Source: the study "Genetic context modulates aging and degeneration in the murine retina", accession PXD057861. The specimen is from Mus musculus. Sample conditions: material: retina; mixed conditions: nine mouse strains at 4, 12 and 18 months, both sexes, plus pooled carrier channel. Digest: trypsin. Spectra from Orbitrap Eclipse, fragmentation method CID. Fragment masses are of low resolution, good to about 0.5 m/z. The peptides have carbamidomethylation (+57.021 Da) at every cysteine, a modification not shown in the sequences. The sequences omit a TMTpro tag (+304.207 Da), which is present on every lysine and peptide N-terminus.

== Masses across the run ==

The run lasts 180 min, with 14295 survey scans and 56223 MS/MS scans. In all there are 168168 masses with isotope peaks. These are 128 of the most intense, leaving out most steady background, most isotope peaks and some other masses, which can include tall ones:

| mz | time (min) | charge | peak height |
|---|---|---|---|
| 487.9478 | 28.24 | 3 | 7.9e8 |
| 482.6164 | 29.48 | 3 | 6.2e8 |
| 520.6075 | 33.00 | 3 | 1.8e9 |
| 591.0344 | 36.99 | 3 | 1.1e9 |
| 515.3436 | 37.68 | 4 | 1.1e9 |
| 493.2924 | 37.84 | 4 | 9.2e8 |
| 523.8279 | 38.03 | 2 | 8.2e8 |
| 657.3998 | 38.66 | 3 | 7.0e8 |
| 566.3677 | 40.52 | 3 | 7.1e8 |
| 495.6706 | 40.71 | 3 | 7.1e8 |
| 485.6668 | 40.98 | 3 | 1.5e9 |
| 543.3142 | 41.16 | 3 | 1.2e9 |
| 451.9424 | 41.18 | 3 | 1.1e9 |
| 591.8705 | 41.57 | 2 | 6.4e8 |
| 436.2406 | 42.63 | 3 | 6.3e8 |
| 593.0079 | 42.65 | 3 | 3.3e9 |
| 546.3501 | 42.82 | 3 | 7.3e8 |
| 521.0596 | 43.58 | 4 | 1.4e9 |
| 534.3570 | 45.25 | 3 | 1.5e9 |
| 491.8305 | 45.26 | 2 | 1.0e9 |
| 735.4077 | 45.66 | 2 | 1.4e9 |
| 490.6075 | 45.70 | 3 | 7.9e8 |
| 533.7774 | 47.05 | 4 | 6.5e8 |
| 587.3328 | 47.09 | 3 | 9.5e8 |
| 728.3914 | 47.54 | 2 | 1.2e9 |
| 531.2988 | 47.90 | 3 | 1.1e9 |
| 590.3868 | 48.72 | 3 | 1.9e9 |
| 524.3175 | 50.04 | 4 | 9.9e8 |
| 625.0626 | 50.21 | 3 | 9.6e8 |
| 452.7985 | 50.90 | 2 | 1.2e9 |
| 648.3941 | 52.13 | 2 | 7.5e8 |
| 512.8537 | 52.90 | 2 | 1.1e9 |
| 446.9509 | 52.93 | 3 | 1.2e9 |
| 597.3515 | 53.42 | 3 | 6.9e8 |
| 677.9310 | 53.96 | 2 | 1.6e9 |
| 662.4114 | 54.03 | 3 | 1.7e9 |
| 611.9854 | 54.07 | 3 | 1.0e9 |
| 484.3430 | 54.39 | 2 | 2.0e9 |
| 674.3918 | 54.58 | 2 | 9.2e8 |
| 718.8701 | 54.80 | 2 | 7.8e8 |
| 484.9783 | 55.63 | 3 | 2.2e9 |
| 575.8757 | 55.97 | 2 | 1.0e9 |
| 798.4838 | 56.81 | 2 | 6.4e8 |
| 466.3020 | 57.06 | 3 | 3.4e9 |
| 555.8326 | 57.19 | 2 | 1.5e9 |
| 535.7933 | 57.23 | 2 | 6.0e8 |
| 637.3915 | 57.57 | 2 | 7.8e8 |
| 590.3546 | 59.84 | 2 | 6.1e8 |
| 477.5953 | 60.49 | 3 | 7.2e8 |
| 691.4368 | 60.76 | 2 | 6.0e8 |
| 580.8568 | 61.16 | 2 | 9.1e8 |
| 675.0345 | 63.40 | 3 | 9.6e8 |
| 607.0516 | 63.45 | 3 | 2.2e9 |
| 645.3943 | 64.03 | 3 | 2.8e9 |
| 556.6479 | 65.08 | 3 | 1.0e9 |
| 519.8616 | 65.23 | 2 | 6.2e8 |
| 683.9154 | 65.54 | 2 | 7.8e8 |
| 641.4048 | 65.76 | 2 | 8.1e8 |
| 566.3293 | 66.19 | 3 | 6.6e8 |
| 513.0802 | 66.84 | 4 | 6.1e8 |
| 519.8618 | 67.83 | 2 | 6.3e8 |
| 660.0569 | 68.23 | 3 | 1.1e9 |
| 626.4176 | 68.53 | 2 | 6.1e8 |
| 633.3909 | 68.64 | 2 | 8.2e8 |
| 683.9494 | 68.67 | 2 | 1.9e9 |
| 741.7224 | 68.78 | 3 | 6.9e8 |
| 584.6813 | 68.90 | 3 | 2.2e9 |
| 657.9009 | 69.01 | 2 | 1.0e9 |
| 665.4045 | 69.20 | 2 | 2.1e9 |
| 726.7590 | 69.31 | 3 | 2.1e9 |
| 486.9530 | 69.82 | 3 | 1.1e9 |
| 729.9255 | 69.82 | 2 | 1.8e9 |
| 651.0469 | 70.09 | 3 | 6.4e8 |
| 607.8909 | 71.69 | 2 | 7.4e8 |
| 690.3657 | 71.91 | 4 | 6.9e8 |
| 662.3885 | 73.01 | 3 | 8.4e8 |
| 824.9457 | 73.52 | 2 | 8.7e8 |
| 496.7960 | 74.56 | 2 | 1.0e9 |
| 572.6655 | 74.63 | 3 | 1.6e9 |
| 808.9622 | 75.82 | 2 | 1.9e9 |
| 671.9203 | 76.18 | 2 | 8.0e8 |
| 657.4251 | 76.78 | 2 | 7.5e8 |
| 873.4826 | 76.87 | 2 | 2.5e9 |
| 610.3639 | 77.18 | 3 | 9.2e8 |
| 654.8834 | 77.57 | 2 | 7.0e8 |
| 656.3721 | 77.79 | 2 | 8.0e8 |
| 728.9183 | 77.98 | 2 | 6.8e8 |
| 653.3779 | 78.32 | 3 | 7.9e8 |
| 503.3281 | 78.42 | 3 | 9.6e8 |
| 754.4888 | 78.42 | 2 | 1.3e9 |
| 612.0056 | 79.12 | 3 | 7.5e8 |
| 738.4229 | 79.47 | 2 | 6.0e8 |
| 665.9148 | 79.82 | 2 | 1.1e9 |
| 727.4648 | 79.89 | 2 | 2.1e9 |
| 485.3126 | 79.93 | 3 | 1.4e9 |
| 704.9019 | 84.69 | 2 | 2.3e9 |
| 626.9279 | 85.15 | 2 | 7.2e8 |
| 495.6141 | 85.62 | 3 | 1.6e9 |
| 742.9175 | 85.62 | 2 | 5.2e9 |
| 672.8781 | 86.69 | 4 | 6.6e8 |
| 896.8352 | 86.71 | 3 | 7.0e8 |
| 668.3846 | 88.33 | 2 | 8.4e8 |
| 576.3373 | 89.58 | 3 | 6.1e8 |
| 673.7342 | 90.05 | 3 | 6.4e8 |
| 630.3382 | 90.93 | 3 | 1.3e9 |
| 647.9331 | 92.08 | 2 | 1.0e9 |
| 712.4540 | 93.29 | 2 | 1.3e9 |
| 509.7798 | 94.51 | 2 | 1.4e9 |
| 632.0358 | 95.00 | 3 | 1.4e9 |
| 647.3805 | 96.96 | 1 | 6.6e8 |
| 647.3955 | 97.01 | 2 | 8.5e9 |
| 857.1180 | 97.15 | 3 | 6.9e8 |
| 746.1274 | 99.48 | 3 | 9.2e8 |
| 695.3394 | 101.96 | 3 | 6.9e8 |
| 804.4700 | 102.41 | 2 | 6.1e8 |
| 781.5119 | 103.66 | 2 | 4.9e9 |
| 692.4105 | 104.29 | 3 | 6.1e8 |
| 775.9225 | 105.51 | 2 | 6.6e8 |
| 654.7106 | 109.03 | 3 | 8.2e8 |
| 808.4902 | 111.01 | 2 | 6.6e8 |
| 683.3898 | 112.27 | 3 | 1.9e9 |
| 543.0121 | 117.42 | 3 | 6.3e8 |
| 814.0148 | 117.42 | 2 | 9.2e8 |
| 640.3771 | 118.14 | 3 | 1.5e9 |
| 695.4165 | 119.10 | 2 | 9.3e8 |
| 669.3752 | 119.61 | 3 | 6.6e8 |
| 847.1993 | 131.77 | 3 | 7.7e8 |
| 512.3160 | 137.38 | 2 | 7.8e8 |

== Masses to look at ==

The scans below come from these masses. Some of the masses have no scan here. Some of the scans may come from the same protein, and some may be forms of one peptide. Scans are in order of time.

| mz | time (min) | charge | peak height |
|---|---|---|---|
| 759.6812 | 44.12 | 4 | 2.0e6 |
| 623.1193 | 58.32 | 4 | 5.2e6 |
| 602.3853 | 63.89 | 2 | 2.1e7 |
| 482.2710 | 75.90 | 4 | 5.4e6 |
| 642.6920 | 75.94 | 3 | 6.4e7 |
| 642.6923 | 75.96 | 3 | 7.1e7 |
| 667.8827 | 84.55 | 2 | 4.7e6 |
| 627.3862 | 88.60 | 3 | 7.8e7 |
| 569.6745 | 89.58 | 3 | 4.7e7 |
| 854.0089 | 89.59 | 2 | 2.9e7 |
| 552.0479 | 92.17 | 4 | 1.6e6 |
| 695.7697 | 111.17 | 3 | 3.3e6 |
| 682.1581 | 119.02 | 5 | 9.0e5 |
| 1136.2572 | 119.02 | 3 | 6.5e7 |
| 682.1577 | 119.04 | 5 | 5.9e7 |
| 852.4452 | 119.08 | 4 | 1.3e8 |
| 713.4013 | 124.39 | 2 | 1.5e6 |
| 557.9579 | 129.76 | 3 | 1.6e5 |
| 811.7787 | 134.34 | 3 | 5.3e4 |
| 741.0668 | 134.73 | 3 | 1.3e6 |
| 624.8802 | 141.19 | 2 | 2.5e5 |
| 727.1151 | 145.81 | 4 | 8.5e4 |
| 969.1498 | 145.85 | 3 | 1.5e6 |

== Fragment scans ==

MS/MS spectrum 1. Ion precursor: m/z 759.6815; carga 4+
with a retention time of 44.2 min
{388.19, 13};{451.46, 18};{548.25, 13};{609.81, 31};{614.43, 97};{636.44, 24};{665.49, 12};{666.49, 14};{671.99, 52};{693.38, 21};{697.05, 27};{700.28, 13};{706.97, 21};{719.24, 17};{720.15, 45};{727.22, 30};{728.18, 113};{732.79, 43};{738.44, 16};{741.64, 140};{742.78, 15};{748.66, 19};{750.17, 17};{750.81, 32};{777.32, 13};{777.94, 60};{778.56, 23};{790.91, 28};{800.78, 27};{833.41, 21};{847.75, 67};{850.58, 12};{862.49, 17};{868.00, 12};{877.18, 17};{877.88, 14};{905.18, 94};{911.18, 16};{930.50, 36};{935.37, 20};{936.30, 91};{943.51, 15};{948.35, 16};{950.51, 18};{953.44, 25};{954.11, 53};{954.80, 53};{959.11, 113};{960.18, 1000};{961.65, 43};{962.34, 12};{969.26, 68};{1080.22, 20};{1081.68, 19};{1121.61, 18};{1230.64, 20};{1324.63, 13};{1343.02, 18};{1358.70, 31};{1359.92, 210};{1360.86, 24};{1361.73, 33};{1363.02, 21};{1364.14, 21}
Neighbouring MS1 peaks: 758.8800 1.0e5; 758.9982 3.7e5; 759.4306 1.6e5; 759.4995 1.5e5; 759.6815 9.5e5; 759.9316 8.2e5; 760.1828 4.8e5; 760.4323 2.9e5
Fragment assignments:
y5++: 614.43
b3+: 636.44
y6++: 671.99
b4+: 693.38
b9++: 741.64
y8++: 777.94
b11++: 847.75
b12++: 905.18
b7-H2O+: 930.50
Top candidate: TTEGPSATKPDDKEQSK [99%]
Source protein: Microtubule-associated protein 6 (Map6, Q7TSJ2)

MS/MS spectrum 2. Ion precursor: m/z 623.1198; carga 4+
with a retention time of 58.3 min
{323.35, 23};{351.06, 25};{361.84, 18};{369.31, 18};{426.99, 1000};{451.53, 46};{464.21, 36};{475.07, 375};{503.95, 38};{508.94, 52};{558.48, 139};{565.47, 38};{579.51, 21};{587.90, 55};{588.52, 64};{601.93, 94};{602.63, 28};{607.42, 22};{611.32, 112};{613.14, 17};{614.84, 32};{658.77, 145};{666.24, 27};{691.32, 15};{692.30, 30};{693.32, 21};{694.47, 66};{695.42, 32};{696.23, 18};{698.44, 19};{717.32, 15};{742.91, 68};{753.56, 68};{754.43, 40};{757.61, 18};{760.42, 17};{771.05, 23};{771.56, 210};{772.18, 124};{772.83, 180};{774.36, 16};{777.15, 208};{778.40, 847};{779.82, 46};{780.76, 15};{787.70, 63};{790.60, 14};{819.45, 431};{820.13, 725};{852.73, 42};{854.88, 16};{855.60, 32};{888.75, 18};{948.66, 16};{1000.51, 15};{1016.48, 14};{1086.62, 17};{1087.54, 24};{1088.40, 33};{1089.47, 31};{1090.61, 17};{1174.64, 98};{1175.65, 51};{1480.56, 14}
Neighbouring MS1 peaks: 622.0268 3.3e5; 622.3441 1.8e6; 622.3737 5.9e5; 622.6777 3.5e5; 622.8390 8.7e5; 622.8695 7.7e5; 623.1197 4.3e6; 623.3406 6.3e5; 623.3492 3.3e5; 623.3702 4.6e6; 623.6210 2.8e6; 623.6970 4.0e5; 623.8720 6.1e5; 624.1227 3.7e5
Fragment assignments:
b2++: 426.99
y5++ or b3++: 475.07
b4++: 503.95
y7++: 587.90
b6++: 601.93
b7++: 658.77
y11++: 771.05
b9++: 771.56
b13+++: 772.83
y12++: 819.45
b10++: 820.13
b2+: 852.73
y7+: 1174.64
y7+ isotope: 1175.65
Top candidate: KDPGPVIPEPEKDR [99%]
Source protein: Microtubule-associated protein 6 (Map6, Q7TSJ2)

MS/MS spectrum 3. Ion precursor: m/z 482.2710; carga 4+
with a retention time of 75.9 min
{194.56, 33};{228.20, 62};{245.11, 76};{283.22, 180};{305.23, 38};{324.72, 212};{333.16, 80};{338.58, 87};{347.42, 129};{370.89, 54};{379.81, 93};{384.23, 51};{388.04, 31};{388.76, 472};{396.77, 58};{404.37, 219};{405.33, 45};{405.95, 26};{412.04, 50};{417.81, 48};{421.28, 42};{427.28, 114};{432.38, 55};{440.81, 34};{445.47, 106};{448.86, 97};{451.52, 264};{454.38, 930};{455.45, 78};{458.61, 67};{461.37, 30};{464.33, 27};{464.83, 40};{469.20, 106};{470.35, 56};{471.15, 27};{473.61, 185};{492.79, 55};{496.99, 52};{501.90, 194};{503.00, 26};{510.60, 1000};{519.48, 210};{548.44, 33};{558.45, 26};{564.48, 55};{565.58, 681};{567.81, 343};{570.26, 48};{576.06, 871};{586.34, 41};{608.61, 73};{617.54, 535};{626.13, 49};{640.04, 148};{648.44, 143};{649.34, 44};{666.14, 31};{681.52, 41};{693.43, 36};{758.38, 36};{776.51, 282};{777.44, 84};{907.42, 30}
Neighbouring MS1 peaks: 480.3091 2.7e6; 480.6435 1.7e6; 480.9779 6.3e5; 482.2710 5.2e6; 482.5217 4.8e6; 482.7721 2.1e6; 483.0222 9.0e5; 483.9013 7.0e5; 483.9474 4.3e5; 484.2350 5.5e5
Fragment assignments:
y2++: 283.22
y3++: 347.42
b1+: 404.37
b1+ isotope: 405.33
b5-H2O++ or y5-NH3++: 445.47
y1+: 451.52
b6-H2O++ or y6-NH3++: 501.90
y6++: 510.60
b2+: 519.48
y2-NH3+: 548.44
y2+: 565.58
b7++: 567.81
y7++: 576.06
b8++: 617.54
y8++: 640.04
b3+: 648.44
b3+ isotope: 649.34
b9++: 681.52
b4+: 776.51
b4+ isotope: 777.44
Top candidate: VDEQMLNVQNK [99%]
Source protein: Tubulin beta-5 chain (Tubb5, P99024) (or a close relative)

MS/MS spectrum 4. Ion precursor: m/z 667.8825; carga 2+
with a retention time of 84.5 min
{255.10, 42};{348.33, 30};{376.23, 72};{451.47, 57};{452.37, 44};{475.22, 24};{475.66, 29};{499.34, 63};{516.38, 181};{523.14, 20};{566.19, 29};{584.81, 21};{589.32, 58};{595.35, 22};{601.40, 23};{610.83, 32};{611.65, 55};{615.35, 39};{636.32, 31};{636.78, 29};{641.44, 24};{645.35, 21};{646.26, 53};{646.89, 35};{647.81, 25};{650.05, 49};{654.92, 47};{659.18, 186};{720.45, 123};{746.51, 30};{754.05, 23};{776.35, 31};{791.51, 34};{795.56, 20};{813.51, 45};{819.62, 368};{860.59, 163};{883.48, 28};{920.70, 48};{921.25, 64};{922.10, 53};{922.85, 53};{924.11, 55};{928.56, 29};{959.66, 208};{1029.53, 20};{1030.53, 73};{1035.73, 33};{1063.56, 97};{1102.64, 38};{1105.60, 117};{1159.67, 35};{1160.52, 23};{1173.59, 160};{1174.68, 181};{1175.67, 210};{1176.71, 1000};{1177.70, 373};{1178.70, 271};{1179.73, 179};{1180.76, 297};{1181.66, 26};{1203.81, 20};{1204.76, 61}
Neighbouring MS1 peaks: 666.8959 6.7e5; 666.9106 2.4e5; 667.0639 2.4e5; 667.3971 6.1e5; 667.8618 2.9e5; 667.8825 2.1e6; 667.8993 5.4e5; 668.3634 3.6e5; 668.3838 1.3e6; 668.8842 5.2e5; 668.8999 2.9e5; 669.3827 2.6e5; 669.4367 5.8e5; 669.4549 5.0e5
Fragment assignments:
a1+: 348.33
b1+: 376.23
y4-NH3+: 499.34
y4+: 516.38
b3+: 589.32
y5+: 615.35
precursor-H2O++: 659.18
b4+: 720.45
y6+: 746.51
a5+: 791.51
b5+: 819.62
y7+: 860.59
y8+: 959.66
b7+: 1063.56
Top candidate: AVNMVPFPR [99%]
Source protein: Tubulin beta-5 chain (Tubb5, P99024) (or a close relative)

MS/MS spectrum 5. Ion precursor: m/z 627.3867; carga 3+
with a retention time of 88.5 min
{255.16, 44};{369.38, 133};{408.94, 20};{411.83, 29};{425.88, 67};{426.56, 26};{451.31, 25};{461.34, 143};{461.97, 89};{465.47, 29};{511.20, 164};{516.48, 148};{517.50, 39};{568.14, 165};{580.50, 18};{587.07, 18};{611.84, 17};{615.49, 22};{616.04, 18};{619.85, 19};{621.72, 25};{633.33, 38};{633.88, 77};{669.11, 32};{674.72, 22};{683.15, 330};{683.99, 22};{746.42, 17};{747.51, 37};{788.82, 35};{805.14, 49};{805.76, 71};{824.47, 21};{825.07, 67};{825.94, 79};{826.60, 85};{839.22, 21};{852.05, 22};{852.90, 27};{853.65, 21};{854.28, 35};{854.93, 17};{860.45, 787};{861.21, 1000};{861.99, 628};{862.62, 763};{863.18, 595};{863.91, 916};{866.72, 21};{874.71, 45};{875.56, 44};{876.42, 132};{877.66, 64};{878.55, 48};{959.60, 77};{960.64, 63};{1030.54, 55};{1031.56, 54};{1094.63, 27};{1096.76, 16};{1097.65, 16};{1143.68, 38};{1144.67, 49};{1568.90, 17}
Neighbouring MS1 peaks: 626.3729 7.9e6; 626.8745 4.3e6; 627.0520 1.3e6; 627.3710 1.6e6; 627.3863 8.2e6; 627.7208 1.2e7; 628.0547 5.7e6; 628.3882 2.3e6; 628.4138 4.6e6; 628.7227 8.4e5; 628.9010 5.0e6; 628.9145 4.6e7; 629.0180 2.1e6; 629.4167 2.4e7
Relative to scan 4, the neutral mass is about 545.39 Da heavier. Recurring here: that scan's y5+, y6+, y7+ and y8+.
Fragment assignments:
y2-NH3+: 255.16
b1++: 369.38
b2++: 425.88
b3++: 461.34
b4++: 511.20
b5++: 568.14
y5+: 615.49
b7++: 683.15
y6+: 746.42
b9++: 805.14
b10++: 853.65
y7+: 860.45
y8+: 959.60
y9+: 1030.54
y10+: 1143.68
Top candidate: KLAVNMVPFPR [99%]
Source protein: Tubulin beta-5 chain (Tubb5, P99024) (or a close relative)

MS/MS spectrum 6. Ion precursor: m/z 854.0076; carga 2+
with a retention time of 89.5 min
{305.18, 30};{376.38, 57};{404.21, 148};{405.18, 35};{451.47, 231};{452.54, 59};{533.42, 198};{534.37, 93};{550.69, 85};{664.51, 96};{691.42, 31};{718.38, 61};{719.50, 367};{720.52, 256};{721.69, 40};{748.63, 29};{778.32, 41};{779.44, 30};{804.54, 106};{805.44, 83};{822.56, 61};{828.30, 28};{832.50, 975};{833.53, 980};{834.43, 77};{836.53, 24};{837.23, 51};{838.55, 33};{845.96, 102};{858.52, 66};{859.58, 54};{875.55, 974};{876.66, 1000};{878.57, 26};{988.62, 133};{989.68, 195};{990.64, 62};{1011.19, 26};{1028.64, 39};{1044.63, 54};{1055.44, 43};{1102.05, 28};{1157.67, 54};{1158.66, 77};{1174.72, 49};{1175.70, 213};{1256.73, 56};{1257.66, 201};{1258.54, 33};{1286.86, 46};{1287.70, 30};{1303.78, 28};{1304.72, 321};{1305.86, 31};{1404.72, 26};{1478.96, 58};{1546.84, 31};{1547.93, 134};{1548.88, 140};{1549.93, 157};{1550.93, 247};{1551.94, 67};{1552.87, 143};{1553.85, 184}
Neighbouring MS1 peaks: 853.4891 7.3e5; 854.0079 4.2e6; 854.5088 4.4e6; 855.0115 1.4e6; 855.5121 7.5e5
Fragment assignments:
a1+: 376.38
b1+: 404.21
b1+ isotope: 405.18
y1+: 451.47
y1+ isotope: 452.54
b2+: 533.42
b2+ isotope: 534.37
y2+: 550.69
y3+: 664.51
a3+: 691.42
b3+: 719.50
a4+: 804.54
b4+: 832.50
precursor-NH3++: 845.96
y5-NH3+: 858.52
y5+: 875.55
y6+: 988.62
y7+: 1174.72
b8+: 1256.73
y8-NH3+: 1286.86
y8-NH3+ isotope: 1287.70
y8+: 1303.78
Top candidate: VEWIPNNVK [99%]
Source protein: Tubulin beta-5 chain (Tubb5, P99024) (or a close relative)

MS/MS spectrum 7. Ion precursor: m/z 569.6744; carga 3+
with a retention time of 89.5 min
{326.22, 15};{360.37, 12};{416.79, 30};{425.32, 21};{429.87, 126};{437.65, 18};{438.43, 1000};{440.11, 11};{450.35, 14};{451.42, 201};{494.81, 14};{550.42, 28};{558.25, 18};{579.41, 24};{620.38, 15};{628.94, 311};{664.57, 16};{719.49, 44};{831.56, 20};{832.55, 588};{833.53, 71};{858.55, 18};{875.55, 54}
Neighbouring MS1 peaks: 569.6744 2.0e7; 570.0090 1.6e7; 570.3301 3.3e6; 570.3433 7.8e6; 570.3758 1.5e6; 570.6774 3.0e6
Same neutral mass as scan 6, at another charge and at about the same time. The peaks in common include scan 6's b3+, b4+, y1+, y2+ and y5+.
Fragment assignments:
b4++: 416.79
y5++: 438.43
y1+: 451.42
y2+: 550.42
b8++: 628.94
b3+: 719.49
b4+: 832.55
b4+ isotope: 833.53
y5+: 875.55
Top candidate: VEWIPNNVK [99%]
Source protein: Tubulin beta-5 chain (Tubb5, P99024) (or a close relative)

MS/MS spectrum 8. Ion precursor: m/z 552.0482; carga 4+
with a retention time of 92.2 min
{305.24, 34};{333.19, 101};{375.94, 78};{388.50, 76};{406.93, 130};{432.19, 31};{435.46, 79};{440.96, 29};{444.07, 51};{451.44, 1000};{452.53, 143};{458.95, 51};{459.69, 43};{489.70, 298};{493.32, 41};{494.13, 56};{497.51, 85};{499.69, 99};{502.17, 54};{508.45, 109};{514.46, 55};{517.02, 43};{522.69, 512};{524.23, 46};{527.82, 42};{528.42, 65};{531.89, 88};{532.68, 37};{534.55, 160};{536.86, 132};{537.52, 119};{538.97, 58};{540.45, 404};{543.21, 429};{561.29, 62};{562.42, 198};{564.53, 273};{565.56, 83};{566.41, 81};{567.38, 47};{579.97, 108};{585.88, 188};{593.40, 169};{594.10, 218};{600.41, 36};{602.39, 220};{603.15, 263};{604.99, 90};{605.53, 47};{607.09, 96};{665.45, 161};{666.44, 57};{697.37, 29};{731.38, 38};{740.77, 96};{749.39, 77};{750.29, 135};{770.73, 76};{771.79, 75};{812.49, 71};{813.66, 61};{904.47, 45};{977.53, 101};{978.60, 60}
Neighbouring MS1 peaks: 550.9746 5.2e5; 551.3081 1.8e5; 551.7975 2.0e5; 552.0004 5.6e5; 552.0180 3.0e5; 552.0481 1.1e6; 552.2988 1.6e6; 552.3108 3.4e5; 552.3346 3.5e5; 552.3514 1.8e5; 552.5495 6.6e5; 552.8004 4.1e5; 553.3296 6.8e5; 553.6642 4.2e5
Fragment assignments:
y1+: 451.44
y1+ isotope: 452.53
y6++: 497.51
y2+: 522.69
b7++: 543.21
b8-H2O++: 562.42
y9++: 604.99
b9++: 607.09
b3+: 665.45
b3+ isotope: 666.44
b4+: 812.49
Top candidate: NFVFGQSGAGNNWAK [99%]
Source protein: Tubulin beta-5 chain (Tubb5, P99024) (or a close relative)

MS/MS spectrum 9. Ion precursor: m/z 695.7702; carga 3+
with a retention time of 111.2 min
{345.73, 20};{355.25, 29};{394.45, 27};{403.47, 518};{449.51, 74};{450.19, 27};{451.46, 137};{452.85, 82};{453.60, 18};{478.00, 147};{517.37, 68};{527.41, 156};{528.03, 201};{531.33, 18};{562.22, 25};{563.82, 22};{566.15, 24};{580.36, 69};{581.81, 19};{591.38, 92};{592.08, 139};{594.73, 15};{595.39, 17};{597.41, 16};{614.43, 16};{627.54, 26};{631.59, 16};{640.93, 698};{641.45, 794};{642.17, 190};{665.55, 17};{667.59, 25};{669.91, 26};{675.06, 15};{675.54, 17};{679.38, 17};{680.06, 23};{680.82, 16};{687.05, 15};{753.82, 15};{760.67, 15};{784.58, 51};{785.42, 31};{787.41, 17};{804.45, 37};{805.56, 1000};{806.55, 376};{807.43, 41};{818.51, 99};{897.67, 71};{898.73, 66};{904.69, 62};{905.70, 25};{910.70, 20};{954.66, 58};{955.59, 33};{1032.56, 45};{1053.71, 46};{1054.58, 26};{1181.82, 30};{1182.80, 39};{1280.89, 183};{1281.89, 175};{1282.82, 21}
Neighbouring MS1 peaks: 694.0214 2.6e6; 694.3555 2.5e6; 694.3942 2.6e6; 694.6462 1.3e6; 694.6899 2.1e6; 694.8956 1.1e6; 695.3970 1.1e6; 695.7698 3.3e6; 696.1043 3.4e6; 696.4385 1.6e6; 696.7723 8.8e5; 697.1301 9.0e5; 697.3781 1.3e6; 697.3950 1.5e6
Fragment assignments:
y4++: 403.47
y1+: 451.46
y5++: 452.85
b7++: 478.00
b2+: 517.37
b8++: 527.41
y2+: 580.36
b9++: 591.38
b10++: 640.93
b5+: 784.58
b5+ isotope: 785.42
y4+: 805.56
y4+ isotope: 806.55
b6+: 897.67
y5+: 904.69
y5+ isotope: 905.70
b7+: 954.66
b7+ isotope: 955.59
y6+: 1032.56
b8+: 1053.71
b8+ isotope: 1054.58
b9+: 1181.82
b10+: 1280.89
b10+ isotope: 1281.89
Top candidate: VLGPLIGVQVPQEK [99%]
Source protein: Glutathione S-transferase theta-2 (Gstt2, Q61133)

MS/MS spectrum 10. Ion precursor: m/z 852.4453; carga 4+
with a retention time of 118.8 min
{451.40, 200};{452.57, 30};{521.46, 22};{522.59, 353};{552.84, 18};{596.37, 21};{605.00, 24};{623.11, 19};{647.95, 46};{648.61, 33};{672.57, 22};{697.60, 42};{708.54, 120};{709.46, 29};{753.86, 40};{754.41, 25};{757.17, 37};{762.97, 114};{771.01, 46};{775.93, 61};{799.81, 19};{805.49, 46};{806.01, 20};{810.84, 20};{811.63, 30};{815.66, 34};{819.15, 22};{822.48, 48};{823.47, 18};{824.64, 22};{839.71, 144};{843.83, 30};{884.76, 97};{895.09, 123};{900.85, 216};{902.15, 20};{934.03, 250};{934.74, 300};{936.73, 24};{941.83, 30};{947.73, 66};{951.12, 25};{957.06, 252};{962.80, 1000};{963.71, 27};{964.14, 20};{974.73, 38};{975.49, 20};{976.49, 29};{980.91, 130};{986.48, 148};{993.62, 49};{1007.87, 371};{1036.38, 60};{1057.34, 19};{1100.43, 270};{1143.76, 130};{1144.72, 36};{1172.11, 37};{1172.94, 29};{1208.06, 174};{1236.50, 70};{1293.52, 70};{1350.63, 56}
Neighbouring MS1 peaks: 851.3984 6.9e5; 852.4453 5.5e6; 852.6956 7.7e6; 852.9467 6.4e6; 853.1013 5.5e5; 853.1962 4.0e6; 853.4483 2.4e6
Relative to scan 8, this peptide measures about 1201.59 Da heavier. The peaks in common include scan 8's y1+, y2+ and y9++. Moved by the same mass, divided by the ion's charge: scan 8's b7++ to 1143.76 (b18++ here), b9++ to 1208.06 (b20++ here).
Fragment assignments:
y1+: 451.40
y1+ isotope: 452.57
y2+: 522.59
y9++: 605.00
b9++: 647.95
y11++: 697.60
y3+: 708.54
y3+ isotope: 709.46
y12++: 771.01
y4-NH3+: 805.49
y4+: 822.48
y4+ isotope: 823.47
b13++: 884.76
b14++: 934.03
y5+: 936.73
y15++: 951.12
y6+: 993.62
b15++: 1007.87
b16++: 1036.38
b17++: 1100.43
b18++: 1143.76
b19++: 1172.11
b20++: 1208.06
Top candidate: SGPFGQIFRPDNFVFGQSGAGNNWAK [99%]
Source protein: Tubulin beta-5 chain (Tubb5, P99024) (or a close relative)

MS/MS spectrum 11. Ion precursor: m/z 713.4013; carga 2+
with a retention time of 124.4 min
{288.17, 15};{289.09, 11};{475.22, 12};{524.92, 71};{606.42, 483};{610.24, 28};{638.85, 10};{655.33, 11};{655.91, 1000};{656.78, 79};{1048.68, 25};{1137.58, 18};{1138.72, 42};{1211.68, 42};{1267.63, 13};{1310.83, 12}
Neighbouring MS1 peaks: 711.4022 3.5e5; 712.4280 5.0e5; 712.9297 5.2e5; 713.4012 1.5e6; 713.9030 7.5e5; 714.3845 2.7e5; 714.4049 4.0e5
Fragment assignments:
b7+: 1048.68
b8+: 1211.68
b9+: 1310.83
Top candidate: YGPIVDVYVP [90%]
Source protein: Serine/arginine-rich splicing factor 10 (Srsf10, Q9R0U0)

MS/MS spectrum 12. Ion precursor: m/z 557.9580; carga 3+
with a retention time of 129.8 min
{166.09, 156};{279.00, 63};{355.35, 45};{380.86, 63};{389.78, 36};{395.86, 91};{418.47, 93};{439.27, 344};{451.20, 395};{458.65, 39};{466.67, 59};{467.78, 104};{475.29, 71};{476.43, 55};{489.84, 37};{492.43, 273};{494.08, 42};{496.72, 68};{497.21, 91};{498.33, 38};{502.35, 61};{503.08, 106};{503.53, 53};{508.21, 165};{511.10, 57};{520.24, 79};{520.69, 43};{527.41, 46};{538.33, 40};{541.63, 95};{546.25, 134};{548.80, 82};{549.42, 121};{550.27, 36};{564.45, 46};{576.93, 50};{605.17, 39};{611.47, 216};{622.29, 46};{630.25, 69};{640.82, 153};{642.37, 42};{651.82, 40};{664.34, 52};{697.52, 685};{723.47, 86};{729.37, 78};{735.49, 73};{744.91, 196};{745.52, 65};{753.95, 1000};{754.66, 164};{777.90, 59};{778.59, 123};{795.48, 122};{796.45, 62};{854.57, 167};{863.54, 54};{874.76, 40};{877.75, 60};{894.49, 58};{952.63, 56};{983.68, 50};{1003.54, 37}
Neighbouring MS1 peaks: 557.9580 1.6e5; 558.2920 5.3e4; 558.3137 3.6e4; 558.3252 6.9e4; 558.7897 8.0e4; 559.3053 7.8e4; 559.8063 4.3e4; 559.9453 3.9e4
Fragment assignments:
y1+: 166.09
b5++: 439.27
b6++: 467.78
y5+: 520.24
b8++: 576.93
b10++: 640.82
b11++: 697.52
b12-H2O++: 744.91
b12++: 753.95
b4+: 778.59
y8+: 795.48
y8+ isotope: 796.45
y9+: 894.49
b7-H2O+: 1003.54
Top candidate: EQSEVGSMGALLF [90%]
Source protein: Protein transport protein Sec61 subunit alpha isoform 1 (Sec61a1, P61620)

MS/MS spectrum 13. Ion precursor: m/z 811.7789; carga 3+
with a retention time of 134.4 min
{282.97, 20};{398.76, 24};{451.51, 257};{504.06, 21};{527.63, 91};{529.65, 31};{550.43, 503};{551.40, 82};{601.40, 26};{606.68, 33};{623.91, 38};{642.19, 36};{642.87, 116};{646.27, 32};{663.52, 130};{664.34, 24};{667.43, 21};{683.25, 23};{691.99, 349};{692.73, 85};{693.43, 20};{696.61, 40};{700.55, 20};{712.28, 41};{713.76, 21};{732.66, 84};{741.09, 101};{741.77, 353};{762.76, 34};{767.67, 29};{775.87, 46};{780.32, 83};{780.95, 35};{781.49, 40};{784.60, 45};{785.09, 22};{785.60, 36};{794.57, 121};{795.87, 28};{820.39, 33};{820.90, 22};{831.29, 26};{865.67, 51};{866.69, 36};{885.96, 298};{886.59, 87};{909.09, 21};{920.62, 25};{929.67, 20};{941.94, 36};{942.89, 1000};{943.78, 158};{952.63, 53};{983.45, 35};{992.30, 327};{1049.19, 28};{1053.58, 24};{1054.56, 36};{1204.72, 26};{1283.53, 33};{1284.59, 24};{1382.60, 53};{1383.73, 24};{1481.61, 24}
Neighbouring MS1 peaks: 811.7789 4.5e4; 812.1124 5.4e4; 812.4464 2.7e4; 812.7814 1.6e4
Fragment assignments:
y1+: 451.51
b8++: 527.63
y2+: 550.43
y2+ isotope: 551.40
y3+: 663.52
y3+ isotope: 664.34
b4+: 667.43
b11++: 691.99
b12-H2O++: 732.66
b12++: 741.77
b5+: 780.32
b13++: 785.09
y4+: 794.57
b14++: 820.39
y5+: 865.67
y5+ isotope: 866.69
b15++: 885.96
b16++: 942.89
y6+: 952.63
b17++: 992.30
b8+: 1053.58
b10+: 1283.53
b10+ isotope: 1284.59
b11+: 1382.60
b11+ isotope: 1383.73
Top candidate: GGTFISDADDVVSAMIVK [99%]
Source protein: Protein IWS1 homolog (Iws1, Q8C1D8)

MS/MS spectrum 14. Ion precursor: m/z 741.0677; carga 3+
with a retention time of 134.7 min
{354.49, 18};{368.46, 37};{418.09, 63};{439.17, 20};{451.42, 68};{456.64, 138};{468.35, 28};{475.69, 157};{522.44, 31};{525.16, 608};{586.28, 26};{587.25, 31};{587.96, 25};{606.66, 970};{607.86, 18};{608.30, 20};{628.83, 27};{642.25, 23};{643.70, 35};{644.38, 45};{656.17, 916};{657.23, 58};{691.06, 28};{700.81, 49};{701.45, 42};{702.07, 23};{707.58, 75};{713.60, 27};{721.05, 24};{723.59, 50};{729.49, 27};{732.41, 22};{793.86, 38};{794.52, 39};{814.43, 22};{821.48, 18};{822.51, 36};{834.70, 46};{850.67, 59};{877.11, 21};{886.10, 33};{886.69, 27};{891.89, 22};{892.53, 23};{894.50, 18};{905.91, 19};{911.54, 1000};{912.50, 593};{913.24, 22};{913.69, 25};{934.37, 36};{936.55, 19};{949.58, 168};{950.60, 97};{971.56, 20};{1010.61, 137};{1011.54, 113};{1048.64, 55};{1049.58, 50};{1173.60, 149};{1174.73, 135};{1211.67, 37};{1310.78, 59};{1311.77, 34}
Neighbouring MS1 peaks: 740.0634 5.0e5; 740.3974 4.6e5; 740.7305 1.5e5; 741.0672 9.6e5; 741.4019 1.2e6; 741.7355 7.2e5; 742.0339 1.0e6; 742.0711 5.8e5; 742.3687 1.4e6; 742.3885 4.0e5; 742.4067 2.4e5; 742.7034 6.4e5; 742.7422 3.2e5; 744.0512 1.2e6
Against scan 11, the neutral mass is about 795.39 Da heavier. Recurring here: that scan's b7+, b8+ and b9+.
Fragment assignments:
y3+: 439.17
y7++: 456.64
b1+: 468.35
b2+ or b7++: 525.16
y4+: 586.28
y9++: 587.25
b8++: 606.66
b9++: 656.17
y5+: 701.45
y6+: 814.43
y7+: 911.54
y7+ isotope: 912.50
b6+: 949.58
b6+ isotope: 950.60
y8+: 1010.61
b7+: 1048.64
y9+: 1173.60
y9+ isotope: 1174.73
b8+: 1211.67
b9+: 1310.78
b9+ isotope: 1311.77
Top candidate: YGPIVDVYVPLDFYTR [99%]
Source protein: Serine/arginine-rich splicing factor 10 (Srsf10, Q9R0U0)

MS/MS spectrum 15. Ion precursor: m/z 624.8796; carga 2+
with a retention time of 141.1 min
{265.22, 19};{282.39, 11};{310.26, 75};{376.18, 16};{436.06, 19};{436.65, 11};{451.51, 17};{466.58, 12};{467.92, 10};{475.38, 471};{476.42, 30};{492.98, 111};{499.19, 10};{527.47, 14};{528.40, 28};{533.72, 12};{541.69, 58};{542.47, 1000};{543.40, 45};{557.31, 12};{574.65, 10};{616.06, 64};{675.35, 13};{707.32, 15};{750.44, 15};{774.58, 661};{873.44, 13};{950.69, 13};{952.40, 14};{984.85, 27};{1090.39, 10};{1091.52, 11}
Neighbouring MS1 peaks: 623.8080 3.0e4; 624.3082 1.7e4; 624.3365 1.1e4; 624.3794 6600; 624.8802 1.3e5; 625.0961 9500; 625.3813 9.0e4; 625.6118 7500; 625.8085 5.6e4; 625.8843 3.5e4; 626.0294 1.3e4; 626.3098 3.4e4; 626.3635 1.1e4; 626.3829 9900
Fragment assignments:
y4+: 475.38
y4+ isotope: 476.42
b7++: 492.98
precursor-H2O++: 616.06
b5+: 774.58
b7+: 984.85
Top candidate: ADIAVPLVF [98%]
Source protein: Microtubule-associated protein 6 (Map6, Q7TSJ2)

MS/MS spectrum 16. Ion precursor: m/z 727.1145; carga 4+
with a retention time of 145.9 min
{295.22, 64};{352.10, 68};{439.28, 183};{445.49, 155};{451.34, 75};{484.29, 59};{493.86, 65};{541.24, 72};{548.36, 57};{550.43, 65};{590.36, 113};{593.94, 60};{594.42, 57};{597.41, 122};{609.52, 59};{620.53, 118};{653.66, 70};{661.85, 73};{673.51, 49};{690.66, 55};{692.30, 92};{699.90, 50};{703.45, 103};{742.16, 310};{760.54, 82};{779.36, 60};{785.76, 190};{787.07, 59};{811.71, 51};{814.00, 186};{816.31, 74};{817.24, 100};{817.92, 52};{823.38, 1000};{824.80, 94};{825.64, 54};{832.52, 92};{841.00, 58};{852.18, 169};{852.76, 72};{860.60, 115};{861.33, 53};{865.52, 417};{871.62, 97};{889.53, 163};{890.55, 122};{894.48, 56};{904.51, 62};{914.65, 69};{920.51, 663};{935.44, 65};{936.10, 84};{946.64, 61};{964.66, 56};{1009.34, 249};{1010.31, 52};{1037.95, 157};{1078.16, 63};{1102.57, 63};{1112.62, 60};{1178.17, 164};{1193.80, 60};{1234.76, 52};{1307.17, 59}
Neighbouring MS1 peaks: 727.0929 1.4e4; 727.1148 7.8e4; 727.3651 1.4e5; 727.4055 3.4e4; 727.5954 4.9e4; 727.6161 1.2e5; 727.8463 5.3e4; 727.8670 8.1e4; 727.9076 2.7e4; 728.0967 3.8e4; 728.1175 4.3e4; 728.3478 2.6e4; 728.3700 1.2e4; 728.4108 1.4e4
Fragment assignments:
y2+: 295.22
y3+: 352.10
y4+: 439.28
b6++: 445.49
b3+: 590.36
b4+: 703.45
y14++: 824.80
b5+: 832.52
y15++: 860.60
b6+: 889.53
y18++: 1009.34
y19++: 1037.95
Top candidate: GVEIEGPLSAQTNWDIAHMISGFE [90%]
Source protein: Proteasome subunit beta type-4 (Psmb4, P99026)

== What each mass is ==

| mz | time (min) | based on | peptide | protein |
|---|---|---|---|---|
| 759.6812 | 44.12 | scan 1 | TTEGPSATKPDDKEQSK | Map6 |
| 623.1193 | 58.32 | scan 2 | KDPGPVIPEPEKDR | Map6 |
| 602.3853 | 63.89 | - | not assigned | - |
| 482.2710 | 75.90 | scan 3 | VDEQMLNVQNK | Tubb5 (or a close relative) |
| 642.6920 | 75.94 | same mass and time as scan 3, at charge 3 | VDEQMLNVQNK | Tubb5 (or a close relative) |
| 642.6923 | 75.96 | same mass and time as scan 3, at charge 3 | VDEQMLNVQNK | Tubb5 (or a close relative) |
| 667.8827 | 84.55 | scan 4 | AVNMVPFPR | Tubb5 (or a close relative) |
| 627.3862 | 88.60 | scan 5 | KLAVNMVPFPR | Tubb5 (or a close relative) |
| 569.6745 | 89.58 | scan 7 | VEWIPNNVK | Tubb5 (or a close relative) |
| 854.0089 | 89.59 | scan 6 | VEWIPNNVK | Tubb5 (or a close relative) |
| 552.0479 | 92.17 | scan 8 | NFVFGQSGAGNNWAK | Tubb5 (or a close relative) |
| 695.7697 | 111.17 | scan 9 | VLGPLIGVQVPQEK | Gstt2 |
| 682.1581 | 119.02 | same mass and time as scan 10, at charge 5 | SGPFGQIFRPDNFVFGQSGAGNNWAK | Tubb5 (or a close relative) |
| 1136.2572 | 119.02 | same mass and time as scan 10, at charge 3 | SGPFGQIFRPDNFVFGQSGAGNNWAK | Tubb5 (or a close relative) |
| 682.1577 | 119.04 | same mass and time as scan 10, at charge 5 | SGPFGQIFRPDNFVFGQSGAGNNWAK | Tubb5 (or a close relative) |
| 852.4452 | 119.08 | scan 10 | SGPFGQIFRPDNFVFGQSGAGNNWAK | Tubb5 (or a close relative) |
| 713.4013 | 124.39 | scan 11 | YGPIVDVYVP | Srsf10 |
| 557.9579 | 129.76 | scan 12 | EQSEVGSMGALLF | Sec61a1 |
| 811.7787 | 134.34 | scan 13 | GGTFISDADDVVSAMIVK | Iws1 |
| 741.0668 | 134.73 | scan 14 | YGPIVDVYVPLDFYTR | Srsf10 |
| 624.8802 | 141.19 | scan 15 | ADIAVPLVF | Map6 |
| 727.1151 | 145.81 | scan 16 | GVEIEGPLSAQTNWDIAHMISGFE | Psmb4 |
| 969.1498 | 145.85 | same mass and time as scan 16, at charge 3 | GVEIEGPLSAQTNWDIAHMISGFE | Psmb4 |

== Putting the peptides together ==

- Scans 1, 2 and 15: 3 peptides of Microtubule-associated protein 6 (Map6, Q7TSJ2). These scans cover residues 22-30, 541-557 and 717-730 of its 906 residues.
- Scans 3, 4, 5, 6, 7, 8 and 10: 6 peptides of Tubulin beta-5 chain (Tubb5, P99024). These scans cover residues 78-103, 252-262, 326-336 and 342-350 of its 444 residues. Each could also come from a close relative.
- Scans 11 and 14: 2 peptides of Serine/arginine-rich splicing factor 10 (Srsf10, Q9R0U0). These scans cover residues 33-48 of its 262 residues.